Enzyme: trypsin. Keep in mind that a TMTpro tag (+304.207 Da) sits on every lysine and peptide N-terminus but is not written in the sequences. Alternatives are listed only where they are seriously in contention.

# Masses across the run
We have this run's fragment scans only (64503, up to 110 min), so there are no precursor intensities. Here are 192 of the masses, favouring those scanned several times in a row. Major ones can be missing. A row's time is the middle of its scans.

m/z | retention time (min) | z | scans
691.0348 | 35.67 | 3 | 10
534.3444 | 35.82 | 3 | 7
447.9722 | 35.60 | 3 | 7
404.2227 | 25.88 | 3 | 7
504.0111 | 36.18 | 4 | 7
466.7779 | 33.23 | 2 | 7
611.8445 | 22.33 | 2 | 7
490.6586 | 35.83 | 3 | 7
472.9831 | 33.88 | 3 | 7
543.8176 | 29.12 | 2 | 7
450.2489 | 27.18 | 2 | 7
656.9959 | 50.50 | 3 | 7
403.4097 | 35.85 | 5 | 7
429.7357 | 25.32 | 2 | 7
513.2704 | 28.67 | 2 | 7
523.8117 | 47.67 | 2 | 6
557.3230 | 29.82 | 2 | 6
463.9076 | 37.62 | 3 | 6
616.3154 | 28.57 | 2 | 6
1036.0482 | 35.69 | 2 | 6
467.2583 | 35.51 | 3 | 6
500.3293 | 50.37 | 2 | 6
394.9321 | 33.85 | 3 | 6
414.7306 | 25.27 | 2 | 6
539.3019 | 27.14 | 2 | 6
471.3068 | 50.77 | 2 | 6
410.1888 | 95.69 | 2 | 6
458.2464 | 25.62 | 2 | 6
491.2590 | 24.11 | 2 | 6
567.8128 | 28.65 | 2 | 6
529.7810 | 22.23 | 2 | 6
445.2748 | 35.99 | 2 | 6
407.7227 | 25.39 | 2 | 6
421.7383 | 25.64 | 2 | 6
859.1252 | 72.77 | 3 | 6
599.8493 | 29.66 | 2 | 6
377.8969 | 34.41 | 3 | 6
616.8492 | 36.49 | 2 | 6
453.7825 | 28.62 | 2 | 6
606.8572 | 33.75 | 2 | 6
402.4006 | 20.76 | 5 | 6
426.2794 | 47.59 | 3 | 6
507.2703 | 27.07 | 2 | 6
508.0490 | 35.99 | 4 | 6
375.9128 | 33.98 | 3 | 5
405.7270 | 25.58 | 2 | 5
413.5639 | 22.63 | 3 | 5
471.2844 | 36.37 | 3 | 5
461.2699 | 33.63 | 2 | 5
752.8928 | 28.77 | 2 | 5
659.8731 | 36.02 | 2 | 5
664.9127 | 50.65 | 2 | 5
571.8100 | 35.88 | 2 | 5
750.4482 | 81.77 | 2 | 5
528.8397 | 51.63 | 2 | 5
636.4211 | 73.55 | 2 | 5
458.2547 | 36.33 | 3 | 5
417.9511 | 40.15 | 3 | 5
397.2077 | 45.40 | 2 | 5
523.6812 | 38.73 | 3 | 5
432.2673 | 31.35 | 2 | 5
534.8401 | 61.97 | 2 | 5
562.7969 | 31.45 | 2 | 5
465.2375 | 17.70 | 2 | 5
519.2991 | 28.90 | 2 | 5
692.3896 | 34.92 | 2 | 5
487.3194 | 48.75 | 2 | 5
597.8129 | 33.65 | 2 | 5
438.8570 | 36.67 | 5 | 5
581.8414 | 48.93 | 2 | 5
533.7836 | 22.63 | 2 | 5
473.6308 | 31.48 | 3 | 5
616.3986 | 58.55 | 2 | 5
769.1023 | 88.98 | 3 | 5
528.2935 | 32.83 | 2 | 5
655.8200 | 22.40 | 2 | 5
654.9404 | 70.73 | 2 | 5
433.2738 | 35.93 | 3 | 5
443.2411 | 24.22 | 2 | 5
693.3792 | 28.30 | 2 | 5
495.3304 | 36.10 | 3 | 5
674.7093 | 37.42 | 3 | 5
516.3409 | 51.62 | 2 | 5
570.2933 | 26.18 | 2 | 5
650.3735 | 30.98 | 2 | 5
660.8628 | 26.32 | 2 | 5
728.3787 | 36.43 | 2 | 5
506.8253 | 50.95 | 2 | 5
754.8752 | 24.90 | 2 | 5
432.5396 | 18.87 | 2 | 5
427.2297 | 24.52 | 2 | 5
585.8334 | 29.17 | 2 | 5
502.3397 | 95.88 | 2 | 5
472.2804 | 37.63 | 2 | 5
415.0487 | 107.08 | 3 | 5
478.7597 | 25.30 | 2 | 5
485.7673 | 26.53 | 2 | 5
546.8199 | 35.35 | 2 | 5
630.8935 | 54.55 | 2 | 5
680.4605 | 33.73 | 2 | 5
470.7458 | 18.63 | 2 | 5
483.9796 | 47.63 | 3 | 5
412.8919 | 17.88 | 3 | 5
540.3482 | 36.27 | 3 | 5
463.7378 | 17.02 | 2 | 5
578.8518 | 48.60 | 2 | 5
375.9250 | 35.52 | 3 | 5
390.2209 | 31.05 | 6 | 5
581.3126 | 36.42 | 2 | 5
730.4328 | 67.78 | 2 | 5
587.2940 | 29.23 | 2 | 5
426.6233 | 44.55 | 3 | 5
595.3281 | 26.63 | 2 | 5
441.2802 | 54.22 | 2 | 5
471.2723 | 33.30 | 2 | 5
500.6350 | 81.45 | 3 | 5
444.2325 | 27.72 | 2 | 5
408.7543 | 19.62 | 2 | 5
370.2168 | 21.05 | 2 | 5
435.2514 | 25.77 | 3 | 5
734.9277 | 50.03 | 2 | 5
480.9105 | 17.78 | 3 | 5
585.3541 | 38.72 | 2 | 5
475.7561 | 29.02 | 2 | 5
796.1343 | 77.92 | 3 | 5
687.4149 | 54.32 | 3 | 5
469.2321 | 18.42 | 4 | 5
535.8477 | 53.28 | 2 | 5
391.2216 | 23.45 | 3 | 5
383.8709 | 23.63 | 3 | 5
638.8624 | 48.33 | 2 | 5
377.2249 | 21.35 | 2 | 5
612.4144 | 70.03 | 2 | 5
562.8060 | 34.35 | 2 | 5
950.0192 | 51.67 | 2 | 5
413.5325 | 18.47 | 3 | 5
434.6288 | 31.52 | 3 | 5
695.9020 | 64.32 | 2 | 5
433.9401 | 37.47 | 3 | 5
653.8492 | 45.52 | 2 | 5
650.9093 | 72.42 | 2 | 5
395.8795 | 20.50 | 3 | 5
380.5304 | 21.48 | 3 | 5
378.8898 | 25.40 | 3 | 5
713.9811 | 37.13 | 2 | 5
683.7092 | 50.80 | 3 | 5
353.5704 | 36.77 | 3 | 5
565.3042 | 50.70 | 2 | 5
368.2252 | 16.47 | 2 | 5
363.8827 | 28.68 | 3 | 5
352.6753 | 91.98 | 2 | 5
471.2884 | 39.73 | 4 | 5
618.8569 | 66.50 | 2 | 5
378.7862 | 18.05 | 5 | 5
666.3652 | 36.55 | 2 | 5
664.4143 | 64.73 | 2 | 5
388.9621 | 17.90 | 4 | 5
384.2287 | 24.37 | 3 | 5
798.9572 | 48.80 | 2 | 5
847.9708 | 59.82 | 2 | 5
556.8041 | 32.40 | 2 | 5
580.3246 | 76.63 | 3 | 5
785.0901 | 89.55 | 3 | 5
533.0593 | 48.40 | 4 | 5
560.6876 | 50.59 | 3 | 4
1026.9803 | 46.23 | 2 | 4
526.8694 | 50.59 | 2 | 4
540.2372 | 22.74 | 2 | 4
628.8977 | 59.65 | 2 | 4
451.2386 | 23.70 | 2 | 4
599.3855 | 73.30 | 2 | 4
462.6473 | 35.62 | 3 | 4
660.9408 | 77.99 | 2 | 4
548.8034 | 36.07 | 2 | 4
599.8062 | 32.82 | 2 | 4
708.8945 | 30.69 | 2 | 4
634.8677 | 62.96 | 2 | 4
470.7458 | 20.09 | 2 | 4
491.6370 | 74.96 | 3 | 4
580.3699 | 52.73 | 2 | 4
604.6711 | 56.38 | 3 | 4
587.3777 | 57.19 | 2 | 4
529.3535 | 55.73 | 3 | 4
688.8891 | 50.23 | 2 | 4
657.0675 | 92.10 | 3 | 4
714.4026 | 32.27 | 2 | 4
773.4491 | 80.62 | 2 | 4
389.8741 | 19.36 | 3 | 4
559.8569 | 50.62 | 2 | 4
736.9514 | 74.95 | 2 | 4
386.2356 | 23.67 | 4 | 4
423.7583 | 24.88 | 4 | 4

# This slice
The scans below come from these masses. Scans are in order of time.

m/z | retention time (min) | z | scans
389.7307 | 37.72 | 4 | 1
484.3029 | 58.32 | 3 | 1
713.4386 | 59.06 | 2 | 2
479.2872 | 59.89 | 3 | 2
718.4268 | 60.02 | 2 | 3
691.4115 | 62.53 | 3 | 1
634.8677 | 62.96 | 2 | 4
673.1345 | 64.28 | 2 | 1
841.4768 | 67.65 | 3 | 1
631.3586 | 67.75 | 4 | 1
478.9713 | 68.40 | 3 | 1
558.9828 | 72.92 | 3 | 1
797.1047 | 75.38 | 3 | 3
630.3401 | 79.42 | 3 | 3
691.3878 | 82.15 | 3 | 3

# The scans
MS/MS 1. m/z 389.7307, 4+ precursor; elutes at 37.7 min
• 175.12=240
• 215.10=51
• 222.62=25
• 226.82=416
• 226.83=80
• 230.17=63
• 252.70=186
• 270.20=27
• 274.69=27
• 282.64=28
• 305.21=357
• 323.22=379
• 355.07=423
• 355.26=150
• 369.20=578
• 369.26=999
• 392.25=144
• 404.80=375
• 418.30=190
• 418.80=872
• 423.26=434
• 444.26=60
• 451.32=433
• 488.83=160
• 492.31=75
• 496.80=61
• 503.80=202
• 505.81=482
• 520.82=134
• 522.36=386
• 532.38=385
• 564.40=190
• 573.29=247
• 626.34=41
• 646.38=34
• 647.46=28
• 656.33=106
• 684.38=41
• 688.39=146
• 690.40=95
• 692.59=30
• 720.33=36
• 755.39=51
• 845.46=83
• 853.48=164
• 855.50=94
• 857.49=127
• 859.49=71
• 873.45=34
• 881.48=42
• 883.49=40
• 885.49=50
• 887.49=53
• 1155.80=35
Peak annotations: y1 = 175.12; y3 = 369.20; y5 = 573.29; y6 = 720.33; b1++ = 369.26; b2++ = 418.80; b3++ = 492.31; b4++ = 520.82; y6-CH4SO = 656.33; y7-CH4SO = 755.39; tag ion = 305.21
Proposed sequence: KVM[+15.9949]GFGHR
How sure: 99%
Lower-ranked matches: none close

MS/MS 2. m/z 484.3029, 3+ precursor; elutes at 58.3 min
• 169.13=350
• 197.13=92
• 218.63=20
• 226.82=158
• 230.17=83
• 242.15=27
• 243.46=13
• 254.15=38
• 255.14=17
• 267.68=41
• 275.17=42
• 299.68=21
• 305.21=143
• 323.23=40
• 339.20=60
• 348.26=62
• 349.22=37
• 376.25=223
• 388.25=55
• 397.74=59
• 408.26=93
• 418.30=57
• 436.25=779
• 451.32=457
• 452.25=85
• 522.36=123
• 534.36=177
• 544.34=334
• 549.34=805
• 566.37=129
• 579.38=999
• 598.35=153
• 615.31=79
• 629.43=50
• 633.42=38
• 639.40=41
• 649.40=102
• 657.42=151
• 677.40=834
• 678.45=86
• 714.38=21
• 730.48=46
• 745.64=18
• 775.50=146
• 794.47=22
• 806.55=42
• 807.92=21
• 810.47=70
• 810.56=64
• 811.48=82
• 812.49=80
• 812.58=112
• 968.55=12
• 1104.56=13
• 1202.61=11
Peak annotations: y1 = 451.32; y2 = 598.35; y2++ = 299.68; y3++ = 349.22; y4 = 794.47; y4++ = 397.74; b1 = 376.25; b3 = 544.34; b4 = 657.42; y2-CH4SO = 534.36; y2-CH4SO++ = 267.68; y3-CH4SO = 633.42; y4-CH4SO = 730.48; a1 = 348.26; a4 = 629.43; tag ion = 305.21
Proposed sequence: APAIPVM[+15.9949]K
How sure: 99%
Lower-ranked matches: none close

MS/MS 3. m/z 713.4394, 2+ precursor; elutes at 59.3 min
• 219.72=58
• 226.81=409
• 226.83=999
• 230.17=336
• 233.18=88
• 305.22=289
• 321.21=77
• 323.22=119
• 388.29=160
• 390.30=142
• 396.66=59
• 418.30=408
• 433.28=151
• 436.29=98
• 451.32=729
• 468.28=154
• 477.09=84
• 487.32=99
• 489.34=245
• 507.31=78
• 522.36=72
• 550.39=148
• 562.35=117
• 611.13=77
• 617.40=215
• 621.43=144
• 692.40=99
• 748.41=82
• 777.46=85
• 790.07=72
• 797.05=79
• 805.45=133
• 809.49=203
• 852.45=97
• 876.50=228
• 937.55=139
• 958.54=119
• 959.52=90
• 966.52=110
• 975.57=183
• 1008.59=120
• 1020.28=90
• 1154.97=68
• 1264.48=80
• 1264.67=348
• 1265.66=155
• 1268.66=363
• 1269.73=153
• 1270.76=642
Peak annotations: y1 = 451.32; y2 = 550.39; y3 = 621.43; y5 = 809.49; y6 = 937.55; y7 = 1008.59; b1 = 418.30; b2 = 489.34; b3 = 617.40; b5 = 805.45; b6 = 876.50; b7 = 975.57; b7-NH3 = 958.54; a1 = 390.30; a5 = 777.46; tag ion = 305.22
Proposed sequence: LAQGMAVK
How sure: 99%
Lower-ranked matches: none close

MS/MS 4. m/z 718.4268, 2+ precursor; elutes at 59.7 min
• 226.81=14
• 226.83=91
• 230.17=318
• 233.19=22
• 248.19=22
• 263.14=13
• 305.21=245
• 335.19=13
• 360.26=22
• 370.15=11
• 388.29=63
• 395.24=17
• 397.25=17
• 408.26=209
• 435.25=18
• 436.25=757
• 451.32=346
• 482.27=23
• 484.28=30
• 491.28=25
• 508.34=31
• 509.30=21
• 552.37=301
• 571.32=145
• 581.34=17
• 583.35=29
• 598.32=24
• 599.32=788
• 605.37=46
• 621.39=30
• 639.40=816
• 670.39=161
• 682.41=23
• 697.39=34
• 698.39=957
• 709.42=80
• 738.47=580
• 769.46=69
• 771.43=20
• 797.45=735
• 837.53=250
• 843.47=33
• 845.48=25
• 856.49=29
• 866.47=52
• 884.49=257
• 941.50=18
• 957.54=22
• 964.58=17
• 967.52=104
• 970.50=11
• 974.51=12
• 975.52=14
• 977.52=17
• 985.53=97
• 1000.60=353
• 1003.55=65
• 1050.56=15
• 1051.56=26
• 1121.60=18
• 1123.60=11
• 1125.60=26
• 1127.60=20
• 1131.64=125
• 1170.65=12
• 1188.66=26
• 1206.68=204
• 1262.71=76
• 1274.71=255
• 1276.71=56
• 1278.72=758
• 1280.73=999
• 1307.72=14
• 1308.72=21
Peak annotations: y1 = 451.32; y2 = 552.37; y3 = 639.40; y4 = 738.47; y5 = 837.53; y6 = 1000.60; b1 = 436.25; b2 = 599.32; b3 = 698.39; b4 = 797.45; b5 = 884.49; b6 = 985.53; y3-H2O = 621.39; b5-H2O = 866.47; b6-H2O = 967.52; a1 = 408.26; a2 = 571.32; a3 = 670.39; a4 = 769.46; a5 = 856.49; a6 = 957.54; p-H2O++ = 709.42; int YV = 263.14; tag ion = 305.21
Proposed sequence: MYVVSTK
How sure: 99%
Lower-ranked matches: none close

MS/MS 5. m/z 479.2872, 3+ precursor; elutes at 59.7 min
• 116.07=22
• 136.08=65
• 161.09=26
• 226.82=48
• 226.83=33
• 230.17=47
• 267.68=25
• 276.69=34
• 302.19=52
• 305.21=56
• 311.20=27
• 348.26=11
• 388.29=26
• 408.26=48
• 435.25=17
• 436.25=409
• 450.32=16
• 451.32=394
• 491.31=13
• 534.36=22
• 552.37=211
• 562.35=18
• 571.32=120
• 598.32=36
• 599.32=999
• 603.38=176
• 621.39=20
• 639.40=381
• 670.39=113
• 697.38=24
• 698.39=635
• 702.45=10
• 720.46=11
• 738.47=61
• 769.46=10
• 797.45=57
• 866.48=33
Same neutral mass as scan 4, in a different charge state and at about the same time. Recurring here: scan 4's b1, b2, b3, b4, y1, y2, y3 and y4.
Peak annotations: y1 = 451.32; y2 = 552.37; y2++ = 276.69; y3 = 639.40; y4 = 738.47; b1 = 436.25; b2 = 599.32; b3 = 698.39; b4 = 797.45; y2-H2O = 534.36; y2-H2O++ = 267.68; y3-H2O = 621.39; y3-H2O++ = 311.20; y4-H2O = 720.46; b5-H2O = 866.48; a1 = 408.26; a2 = 571.32; a3 = 670.39; a4 = 769.46; Imm-Y = 136.08; tag ion = 305.21
Proposed sequence: MYVVSTK
How sure: 99%
Lower-ranked matches: none close

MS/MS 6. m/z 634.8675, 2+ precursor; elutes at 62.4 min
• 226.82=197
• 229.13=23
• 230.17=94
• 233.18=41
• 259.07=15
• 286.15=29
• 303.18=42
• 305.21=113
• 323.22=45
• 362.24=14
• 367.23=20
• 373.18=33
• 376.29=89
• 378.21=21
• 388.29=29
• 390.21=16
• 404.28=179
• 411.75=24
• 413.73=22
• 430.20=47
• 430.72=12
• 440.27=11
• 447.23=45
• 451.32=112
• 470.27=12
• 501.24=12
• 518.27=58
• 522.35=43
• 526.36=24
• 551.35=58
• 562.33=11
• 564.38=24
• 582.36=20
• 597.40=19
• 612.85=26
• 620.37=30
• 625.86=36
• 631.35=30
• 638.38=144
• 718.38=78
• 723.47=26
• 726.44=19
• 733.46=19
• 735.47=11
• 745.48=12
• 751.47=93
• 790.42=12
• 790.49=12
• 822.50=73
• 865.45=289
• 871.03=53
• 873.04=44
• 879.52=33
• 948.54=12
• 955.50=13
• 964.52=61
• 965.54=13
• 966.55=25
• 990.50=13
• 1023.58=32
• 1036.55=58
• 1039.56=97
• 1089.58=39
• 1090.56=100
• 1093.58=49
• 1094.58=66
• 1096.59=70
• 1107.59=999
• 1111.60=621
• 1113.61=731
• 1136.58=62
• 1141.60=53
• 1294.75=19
Peak annotations: y3 = 303.18; y4 = 390.21; y5 = 447.23; y6 = 518.27; y7 = 631.35; y8 = 718.38; y9 = 865.45; b1 = 404.28; b2 = 551.35; b3 = 638.38; b4 = 751.47; b5 = 822.50; b6 = 879.52; b7 = 966.55; b8 = 1023.58; y2-NH3 = 229.13; y3-NH3 = 286.15; y4-NH3 = 373.18; y5-NH3 = 430.20; y6-NH3 = 501.24; b3-H2O = 620.37; b4-H2O = 733.46; b7-H2O = 948.54; a1 = 376.29; a4 = 723.47; p-H2O++ = 625.86; tag ion = 305.21
Proposed sequence: VFSIAGSGAR
How sure: 99%
Lower-ranked matches: none close

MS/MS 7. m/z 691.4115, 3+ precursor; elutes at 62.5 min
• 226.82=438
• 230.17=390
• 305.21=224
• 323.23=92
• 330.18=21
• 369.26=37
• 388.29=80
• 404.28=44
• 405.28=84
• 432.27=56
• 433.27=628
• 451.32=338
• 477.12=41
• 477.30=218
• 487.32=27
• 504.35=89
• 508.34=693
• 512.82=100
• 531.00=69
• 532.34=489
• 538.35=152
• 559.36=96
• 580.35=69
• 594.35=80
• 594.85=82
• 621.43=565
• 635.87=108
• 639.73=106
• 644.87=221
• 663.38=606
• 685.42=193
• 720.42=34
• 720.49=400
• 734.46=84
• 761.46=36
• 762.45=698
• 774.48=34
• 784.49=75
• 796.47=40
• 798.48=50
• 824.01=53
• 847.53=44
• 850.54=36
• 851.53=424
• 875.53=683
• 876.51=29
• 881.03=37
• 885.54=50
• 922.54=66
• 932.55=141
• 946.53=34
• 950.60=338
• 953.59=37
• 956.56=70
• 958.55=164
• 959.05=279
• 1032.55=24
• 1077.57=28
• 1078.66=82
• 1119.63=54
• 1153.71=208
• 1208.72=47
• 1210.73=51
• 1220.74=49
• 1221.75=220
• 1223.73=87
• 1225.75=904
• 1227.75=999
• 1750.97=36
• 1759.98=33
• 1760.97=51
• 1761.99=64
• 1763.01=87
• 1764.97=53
Peak annotations: y1 = 451.32; y2 = 538.35; y3 = 685.42; y4 = 784.49; y5 = 885.54; y7 = 1119.63; b1++ = 369.26; b3 = 953.59; b3++ = 477.30; b4++ = 512.82; b5++ = 594.35; b6++ = 644.87; b6-H2O++ = 635.87; tag ion = 305.21; b5++ M+1 = 594.85
Proposed sequence: KTDAYTVFSK
How sure: 90%
Lower-ranked matches: none close
Further peaks fit a co-eluting peptide: QVMVIGK, charge 2, m/z 691.94; its peaks: y2 = 508.34; b2 = 532.34; y3 = 621.43; b3 = 663.38; y4 = 720.49; b4 = 762.45; y5 = 851.53; b5 = 875.53; b6 = 932.55; y6 = 950.60

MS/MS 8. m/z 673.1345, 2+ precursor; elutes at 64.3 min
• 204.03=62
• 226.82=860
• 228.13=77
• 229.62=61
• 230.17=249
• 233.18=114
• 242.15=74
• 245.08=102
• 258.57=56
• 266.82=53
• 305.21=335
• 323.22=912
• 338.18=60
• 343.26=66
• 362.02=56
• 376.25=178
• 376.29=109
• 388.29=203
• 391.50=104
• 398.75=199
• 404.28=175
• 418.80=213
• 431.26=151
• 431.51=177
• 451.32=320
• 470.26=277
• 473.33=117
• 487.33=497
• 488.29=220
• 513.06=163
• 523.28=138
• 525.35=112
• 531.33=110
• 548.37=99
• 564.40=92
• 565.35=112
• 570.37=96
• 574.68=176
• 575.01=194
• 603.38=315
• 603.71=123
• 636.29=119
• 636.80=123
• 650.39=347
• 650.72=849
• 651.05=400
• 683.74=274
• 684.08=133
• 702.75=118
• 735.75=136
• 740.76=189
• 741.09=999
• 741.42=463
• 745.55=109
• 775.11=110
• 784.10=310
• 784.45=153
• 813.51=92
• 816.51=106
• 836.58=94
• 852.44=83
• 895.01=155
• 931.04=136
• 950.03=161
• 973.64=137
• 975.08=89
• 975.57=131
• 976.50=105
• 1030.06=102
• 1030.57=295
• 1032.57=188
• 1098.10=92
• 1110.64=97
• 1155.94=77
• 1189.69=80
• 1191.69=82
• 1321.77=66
Peak annotations: none
Proposed sequence: unknown

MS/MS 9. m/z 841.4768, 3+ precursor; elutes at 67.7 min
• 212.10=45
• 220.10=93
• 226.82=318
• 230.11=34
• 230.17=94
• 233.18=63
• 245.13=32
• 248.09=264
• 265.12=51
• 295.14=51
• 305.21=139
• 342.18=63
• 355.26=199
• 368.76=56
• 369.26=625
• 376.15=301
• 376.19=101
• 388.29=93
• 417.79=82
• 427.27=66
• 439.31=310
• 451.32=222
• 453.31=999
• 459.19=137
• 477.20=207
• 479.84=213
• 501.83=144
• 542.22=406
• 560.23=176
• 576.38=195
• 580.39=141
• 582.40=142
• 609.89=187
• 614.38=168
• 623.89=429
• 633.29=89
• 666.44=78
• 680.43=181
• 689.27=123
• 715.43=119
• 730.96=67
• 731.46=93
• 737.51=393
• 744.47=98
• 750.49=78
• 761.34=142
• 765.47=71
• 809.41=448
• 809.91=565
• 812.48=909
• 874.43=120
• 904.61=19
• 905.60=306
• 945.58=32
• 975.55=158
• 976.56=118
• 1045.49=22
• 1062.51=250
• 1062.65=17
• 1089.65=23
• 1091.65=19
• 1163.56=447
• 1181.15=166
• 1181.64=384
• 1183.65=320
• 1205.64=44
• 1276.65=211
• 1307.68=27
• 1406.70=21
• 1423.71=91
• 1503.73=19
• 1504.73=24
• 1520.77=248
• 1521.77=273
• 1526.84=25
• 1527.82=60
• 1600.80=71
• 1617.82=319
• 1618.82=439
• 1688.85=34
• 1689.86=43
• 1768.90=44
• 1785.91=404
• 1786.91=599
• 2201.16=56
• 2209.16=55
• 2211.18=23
Peak annotations: y3 = 376.19; y5 = 633.29; y6 = 761.34; y7 = 874.43; y9 = 1062.51; y10 = 1163.56; y11 = 1276.65; y12 = 1423.71; y13 = 1520.77; y14 = 1617.82; y14++ = 809.41; y15 = 1688.85; y16 = 1785.91; b1 = 737.51; b1++ = 369.26; b2++ = 417.79; b3 = 905.60; b3++ = 453.31; b4++ = 501.83; b6++ = 623.89; b7++ = 680.43; b8++ = 730.96; b12++ = 945.58; y9-NH3 = 1045.49; y12-NH3 = 1406.70; y13-NH3 = 1503.73; y14-NH3 = 1600.80; b9-H2O++ = 765.47; int PF = 245.13; int PPF = 342.18; tag ion = 305.21; b8++ M+1 = 731.46; y14++ M+1 = 809.91; y13-NH3 M+1 = 1504.73; y13 M+1 = 1521.77; y14 M+1 = 1618.82; y15 M+1 = 1689.86; y16 M+1 = 1786.91
Proposed sequence: KPAPPFITSTLQQESNR
How sure: 99%
Lower-ranked matches: none close

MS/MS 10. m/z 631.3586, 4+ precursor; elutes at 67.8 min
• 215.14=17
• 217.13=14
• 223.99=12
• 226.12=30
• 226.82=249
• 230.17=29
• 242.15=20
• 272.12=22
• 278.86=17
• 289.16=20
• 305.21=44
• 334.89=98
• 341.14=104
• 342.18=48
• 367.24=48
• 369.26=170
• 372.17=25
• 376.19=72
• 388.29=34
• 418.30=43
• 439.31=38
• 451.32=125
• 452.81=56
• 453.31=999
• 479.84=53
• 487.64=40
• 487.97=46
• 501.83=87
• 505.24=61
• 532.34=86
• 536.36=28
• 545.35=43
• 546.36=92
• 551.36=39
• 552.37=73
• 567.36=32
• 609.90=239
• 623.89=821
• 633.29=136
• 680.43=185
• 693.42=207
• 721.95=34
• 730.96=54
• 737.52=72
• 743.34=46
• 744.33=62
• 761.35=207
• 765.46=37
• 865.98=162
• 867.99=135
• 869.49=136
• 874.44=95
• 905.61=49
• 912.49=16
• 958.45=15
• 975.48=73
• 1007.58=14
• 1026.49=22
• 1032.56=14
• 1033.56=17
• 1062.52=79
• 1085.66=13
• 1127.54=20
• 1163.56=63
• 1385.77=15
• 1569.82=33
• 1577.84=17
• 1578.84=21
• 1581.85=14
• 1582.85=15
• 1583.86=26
The same neutral mass as scan 9, at another charge and at about the same time. Shared peaks include that scan's b7++, b8++, y3, y5, y6, y7, y9 and y10.
Peak annotations: y2 = 289.16; y3 = 376.19; y4 = 505.24; y5 = 633.29; y6 = 761.35; y7 = 874.44; y8 = 975.48; y9 = 1062.52; y10 = 1163.56; b1 = 737.52; b1++ = 369.26; b3 = 905.61; b3++ = 453.31; b4++ = 501.83; b6++ = 623.89; b7++ = 680.43; b8++ = 730.96; y6-H2O = 743.34; y6-NH3 = 744.33; y6-H2O++ = 372.17; y8-NH3 = 958.45; b8-H2O++ = 721.95; b9-H2O++ = 765.46; int IT = 215.14; int LQ = 242.15; int PPF = 342.18; tag ion = 305.21
Proposed sequence: KPAPPFITSTLQQESNR
How sure: 99%
Lower-ranked matches: none close

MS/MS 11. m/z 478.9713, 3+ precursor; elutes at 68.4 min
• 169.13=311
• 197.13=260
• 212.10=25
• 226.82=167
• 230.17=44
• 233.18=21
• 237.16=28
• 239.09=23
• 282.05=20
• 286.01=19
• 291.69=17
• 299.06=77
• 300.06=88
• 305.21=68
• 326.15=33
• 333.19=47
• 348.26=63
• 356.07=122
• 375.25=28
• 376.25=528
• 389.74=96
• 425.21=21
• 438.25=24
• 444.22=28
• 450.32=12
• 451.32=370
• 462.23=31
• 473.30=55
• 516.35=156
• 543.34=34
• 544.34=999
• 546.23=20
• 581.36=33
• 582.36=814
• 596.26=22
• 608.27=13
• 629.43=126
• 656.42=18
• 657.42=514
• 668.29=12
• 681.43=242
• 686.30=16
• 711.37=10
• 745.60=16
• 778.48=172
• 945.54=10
Against scan 2, the neutral mass is about 15.99 Da lighter. The peaks in common include that scan's b1, b3, b4 and y1. Moved by the same mass, divided by the ion's charge: scan 2's y2 to 582.36, y2++ to 291.69, y4 to 778.48, y4++ to 389.74.
Peak annotations: y1 = 451.32; y2 = 582.36; y2++ = 291.69; y3 = 681.43; y4 = 778.48; y4++ = 389.74; b1 = 376.25; b2 = 473.30; b3 = 544.34; b4 = 657.42; a1 = 348.26; a3 = 516.35; a4 = 629.43; int PV-CO = 169.13; int PV = 197.13; tag ion = 305.21
Proposed sequence: APAIPVMK
How sure: 99%
Lower-ranked matches: none close

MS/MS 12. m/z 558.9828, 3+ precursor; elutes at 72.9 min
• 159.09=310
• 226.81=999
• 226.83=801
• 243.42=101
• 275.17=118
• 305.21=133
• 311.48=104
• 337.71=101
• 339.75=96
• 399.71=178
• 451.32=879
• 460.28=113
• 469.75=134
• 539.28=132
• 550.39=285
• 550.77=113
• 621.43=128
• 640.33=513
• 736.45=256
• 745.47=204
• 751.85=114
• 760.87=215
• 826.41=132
Peak annotations: y1 = 451.32; y2 = 550.39; y3 = 621.43; y4 = 736.45; b2 = 539.28; b3 = 640.33; b4 = 826.41; Imm-W = 159.09; tag ion = 305.21
Proposed sequence: SM[+15.9949]TWLDAVK
How sure: 99%
Lower-ranked matches: none close

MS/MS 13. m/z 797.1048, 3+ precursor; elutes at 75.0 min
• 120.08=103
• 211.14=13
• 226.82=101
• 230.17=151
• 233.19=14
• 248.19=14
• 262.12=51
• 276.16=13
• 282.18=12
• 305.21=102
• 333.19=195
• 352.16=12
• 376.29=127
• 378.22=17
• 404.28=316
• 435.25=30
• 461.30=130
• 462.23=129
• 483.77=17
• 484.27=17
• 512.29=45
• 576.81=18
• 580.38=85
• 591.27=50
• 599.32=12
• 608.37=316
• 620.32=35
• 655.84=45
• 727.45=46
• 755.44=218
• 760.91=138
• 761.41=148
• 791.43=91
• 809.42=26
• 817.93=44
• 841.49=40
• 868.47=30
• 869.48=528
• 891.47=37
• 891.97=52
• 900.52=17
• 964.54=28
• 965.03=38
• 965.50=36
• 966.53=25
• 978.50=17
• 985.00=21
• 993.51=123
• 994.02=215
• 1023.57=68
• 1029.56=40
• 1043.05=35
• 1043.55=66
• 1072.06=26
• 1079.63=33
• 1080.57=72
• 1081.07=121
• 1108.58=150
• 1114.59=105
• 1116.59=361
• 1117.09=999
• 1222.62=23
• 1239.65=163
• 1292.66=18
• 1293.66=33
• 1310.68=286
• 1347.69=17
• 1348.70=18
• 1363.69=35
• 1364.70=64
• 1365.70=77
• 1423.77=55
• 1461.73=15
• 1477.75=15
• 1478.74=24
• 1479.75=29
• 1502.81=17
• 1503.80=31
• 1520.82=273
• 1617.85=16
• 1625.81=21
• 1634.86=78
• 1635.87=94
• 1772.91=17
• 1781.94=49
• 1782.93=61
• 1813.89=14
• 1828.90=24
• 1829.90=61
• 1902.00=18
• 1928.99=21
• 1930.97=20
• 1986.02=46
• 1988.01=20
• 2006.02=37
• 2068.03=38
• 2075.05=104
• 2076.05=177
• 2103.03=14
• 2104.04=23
Peak annotations: y2 = 276.16; y3 = 333.19; y4 = 462.23; y5 = 591.27; y6 = 1023.57; y6++ = 512.29; y7++ = 576.81; y8 = 1239.65; y8++ = 620.32; y9 = 1310.68; y9++ = 655.84; y10 = 1423.77; y11 = 1520.82; y11++ = 760.91; y12 = 1634.86; y12++ = 817.93; y13 = 1781.94; y13++ = 891.47; y14 = 1928.99; y15 = 1986.02; y15++ = 993.51; b1 = 404.28; b2 = 461.30; b3 = 608.37; b4 = 755.44; b5 = 869.48; b6 = 966.53; b12++ = 964.54; y8-NH3 = 1222.62; y9-H2O = 1292.66; y9-NH3 = 1293.66; y11-H2O = 1502.81; y11-NH3 = 1503.80; y12-NH3 = 1617.85; y12-NH3++ = 809.42; y15-NH3++ = 985.00; a1 = 376.29; a3 = 580.38; a4 = 727.45; a5 = 841.49; p-NH3+++ = 791.43; int PI = 211.14; int FN = 262.12; int PIA = 282.18; int GFF = 352.16; Imm-F = 120.08; tag ion = 305.21; y11++ M+1 = 761.41; y13++ M+1 = 891.97; b12++ M+1 = 965.03; y15++ M+1 = 994.02; y12 M+1 = 1635.87; y13 M+1 = 1782.93
Proposed sequence: VGFFNPIASEKEEGTR
How sure: 99%
Lower-ranked matches: none close

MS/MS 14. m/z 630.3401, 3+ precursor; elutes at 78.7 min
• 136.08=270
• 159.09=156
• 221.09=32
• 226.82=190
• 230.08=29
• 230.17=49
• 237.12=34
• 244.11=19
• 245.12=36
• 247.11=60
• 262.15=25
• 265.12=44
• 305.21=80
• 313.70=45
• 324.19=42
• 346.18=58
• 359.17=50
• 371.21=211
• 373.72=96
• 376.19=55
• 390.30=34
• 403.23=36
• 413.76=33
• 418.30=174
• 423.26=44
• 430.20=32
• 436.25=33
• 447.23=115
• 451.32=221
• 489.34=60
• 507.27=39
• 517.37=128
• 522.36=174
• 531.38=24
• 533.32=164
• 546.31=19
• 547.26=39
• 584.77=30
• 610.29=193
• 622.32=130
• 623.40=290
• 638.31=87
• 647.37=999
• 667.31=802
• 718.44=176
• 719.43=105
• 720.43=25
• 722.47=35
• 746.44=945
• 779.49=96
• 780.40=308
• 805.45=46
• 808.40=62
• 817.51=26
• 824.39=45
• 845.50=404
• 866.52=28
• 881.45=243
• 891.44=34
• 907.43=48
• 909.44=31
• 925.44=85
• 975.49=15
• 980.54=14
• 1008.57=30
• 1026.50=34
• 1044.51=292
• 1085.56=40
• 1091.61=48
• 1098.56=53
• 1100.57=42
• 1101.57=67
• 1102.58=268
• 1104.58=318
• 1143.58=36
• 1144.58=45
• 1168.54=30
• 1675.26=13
Peak annotations: y2 = 262.15; y3 = 376.19; y4 = 447.23; y5 = 610.29; y6 = 667.31; y7 = 780.40; y8 = 881.45; y9 = 1044.51; y10 = 1143.58; b1 = 418.30; b2 = 533.32; b3 = 647.37; b4 = 746.44; b5 = 845.50; b6 = 1008.57; y2-NH3 = 245.12; y3-NH3 = 359.17; y4-NH3 = 430.20; y9-H2O = 1026.50; b7-H2O = 1091.61; a1 = 390.30; a4 = 718.44; a5 = 817.51; int GY = 221.09; int YT-CO = 237.12; int YT-H2O = 247.11; int YT = 265.12; Imm-Y = 136.08; tag ion = 305.21; y10 M+1 = 1144.58
Proposed sequence: LDNVVYTLGYANSR
How sure: 99%
Lower-ranked matches: none close

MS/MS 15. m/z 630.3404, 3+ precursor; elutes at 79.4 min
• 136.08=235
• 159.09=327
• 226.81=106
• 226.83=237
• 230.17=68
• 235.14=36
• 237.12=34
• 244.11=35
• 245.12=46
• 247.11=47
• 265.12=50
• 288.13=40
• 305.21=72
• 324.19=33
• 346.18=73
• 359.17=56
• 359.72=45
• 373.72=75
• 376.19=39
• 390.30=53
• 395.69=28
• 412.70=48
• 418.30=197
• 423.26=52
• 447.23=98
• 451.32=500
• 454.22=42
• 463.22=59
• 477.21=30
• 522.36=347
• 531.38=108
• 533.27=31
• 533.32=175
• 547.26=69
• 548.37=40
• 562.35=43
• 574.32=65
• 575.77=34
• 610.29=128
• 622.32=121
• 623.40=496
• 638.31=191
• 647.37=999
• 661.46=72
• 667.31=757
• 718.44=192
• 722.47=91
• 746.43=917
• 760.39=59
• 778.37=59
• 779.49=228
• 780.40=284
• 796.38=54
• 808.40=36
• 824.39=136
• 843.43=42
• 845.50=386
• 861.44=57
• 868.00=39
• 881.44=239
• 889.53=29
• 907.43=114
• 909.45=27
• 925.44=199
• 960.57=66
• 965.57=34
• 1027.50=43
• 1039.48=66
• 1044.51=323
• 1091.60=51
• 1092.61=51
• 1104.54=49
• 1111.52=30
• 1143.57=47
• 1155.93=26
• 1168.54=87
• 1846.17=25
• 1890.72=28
Same precursor as scan 14. Shared peaks include that scan's y3, y4, y5, y6, y7, y8, y9 and y10.
Peak annotations: y3 = 376.19; y4 = 447.23; y5 = 610.29; y6 = 667.31; y7 = 780.40; y8 = 881.44; y9 = 1044.51; y10 = 1143.57; b1 = 418.30; b2 = 533.32; b3 = 647.37; b4 = 746.43; b5 = 845.50; y2-NH3 = 245.12; y3-NH3 = 359.17; b7-H2O = 1091.60; a1 = 390.30; a4 = 718.44; int YT-CO = 237.12; int YT-H2O = 247.11; int YT = 265.12; Imm-Y = 136.08; tag ion = 305.21
Proposed sequence: LDNVVYTLGYANSR
How sure: 99%
Lower-ranked matches: none close

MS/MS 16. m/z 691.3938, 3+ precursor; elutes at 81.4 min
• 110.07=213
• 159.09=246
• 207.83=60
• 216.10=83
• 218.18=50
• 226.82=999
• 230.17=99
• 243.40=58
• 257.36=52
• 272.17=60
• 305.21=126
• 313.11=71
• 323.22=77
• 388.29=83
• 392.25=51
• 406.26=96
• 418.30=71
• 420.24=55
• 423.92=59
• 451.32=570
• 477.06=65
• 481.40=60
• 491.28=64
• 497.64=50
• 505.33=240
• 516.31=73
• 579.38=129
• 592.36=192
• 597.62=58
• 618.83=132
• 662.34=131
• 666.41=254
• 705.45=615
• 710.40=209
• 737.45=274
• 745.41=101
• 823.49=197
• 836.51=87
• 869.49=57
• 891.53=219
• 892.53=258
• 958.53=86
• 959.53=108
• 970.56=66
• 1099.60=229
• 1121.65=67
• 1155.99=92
Peak annotations: y1 = 451.32; y4 = 737.45; y5 = 836.51; b3 = 710.40; b4 = 823.49; b5 = 970.56; b6 = 1099.60; b7++ = 618.83; y2-NH3 = 505.33; y3-NH3 = 592.36; Imm-H = 110.07; tag ion = 305.21
Proposed sequence: YLELFEHVQSAK
How sure: 95%
Lower-ranked matches: none close

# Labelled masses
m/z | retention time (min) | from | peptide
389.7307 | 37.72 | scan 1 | KVM[+15.9949]GFGHR
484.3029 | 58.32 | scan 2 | APAIPVM[+15.9949]K
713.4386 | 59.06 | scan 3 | LAQGMAVK
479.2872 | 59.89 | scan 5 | MYVVSTK
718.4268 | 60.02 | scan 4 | MYVVSTK
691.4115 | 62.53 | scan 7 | KTDAYTVFSK
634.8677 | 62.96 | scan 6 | VFSIAGSGAR
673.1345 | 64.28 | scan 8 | not assigned
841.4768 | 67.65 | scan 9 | KPAPPFITSTLQQESNR
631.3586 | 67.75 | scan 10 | KPAPPFITSTLQQESNR
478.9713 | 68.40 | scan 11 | APAIPVMK
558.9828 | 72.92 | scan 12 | SM[+15.9949]TWLDAVK
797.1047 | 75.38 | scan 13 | VGFFNPIASEKEEGTR
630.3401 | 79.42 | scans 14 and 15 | LDNVVYTLGYANSR
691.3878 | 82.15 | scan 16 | YLELFEHVQSAK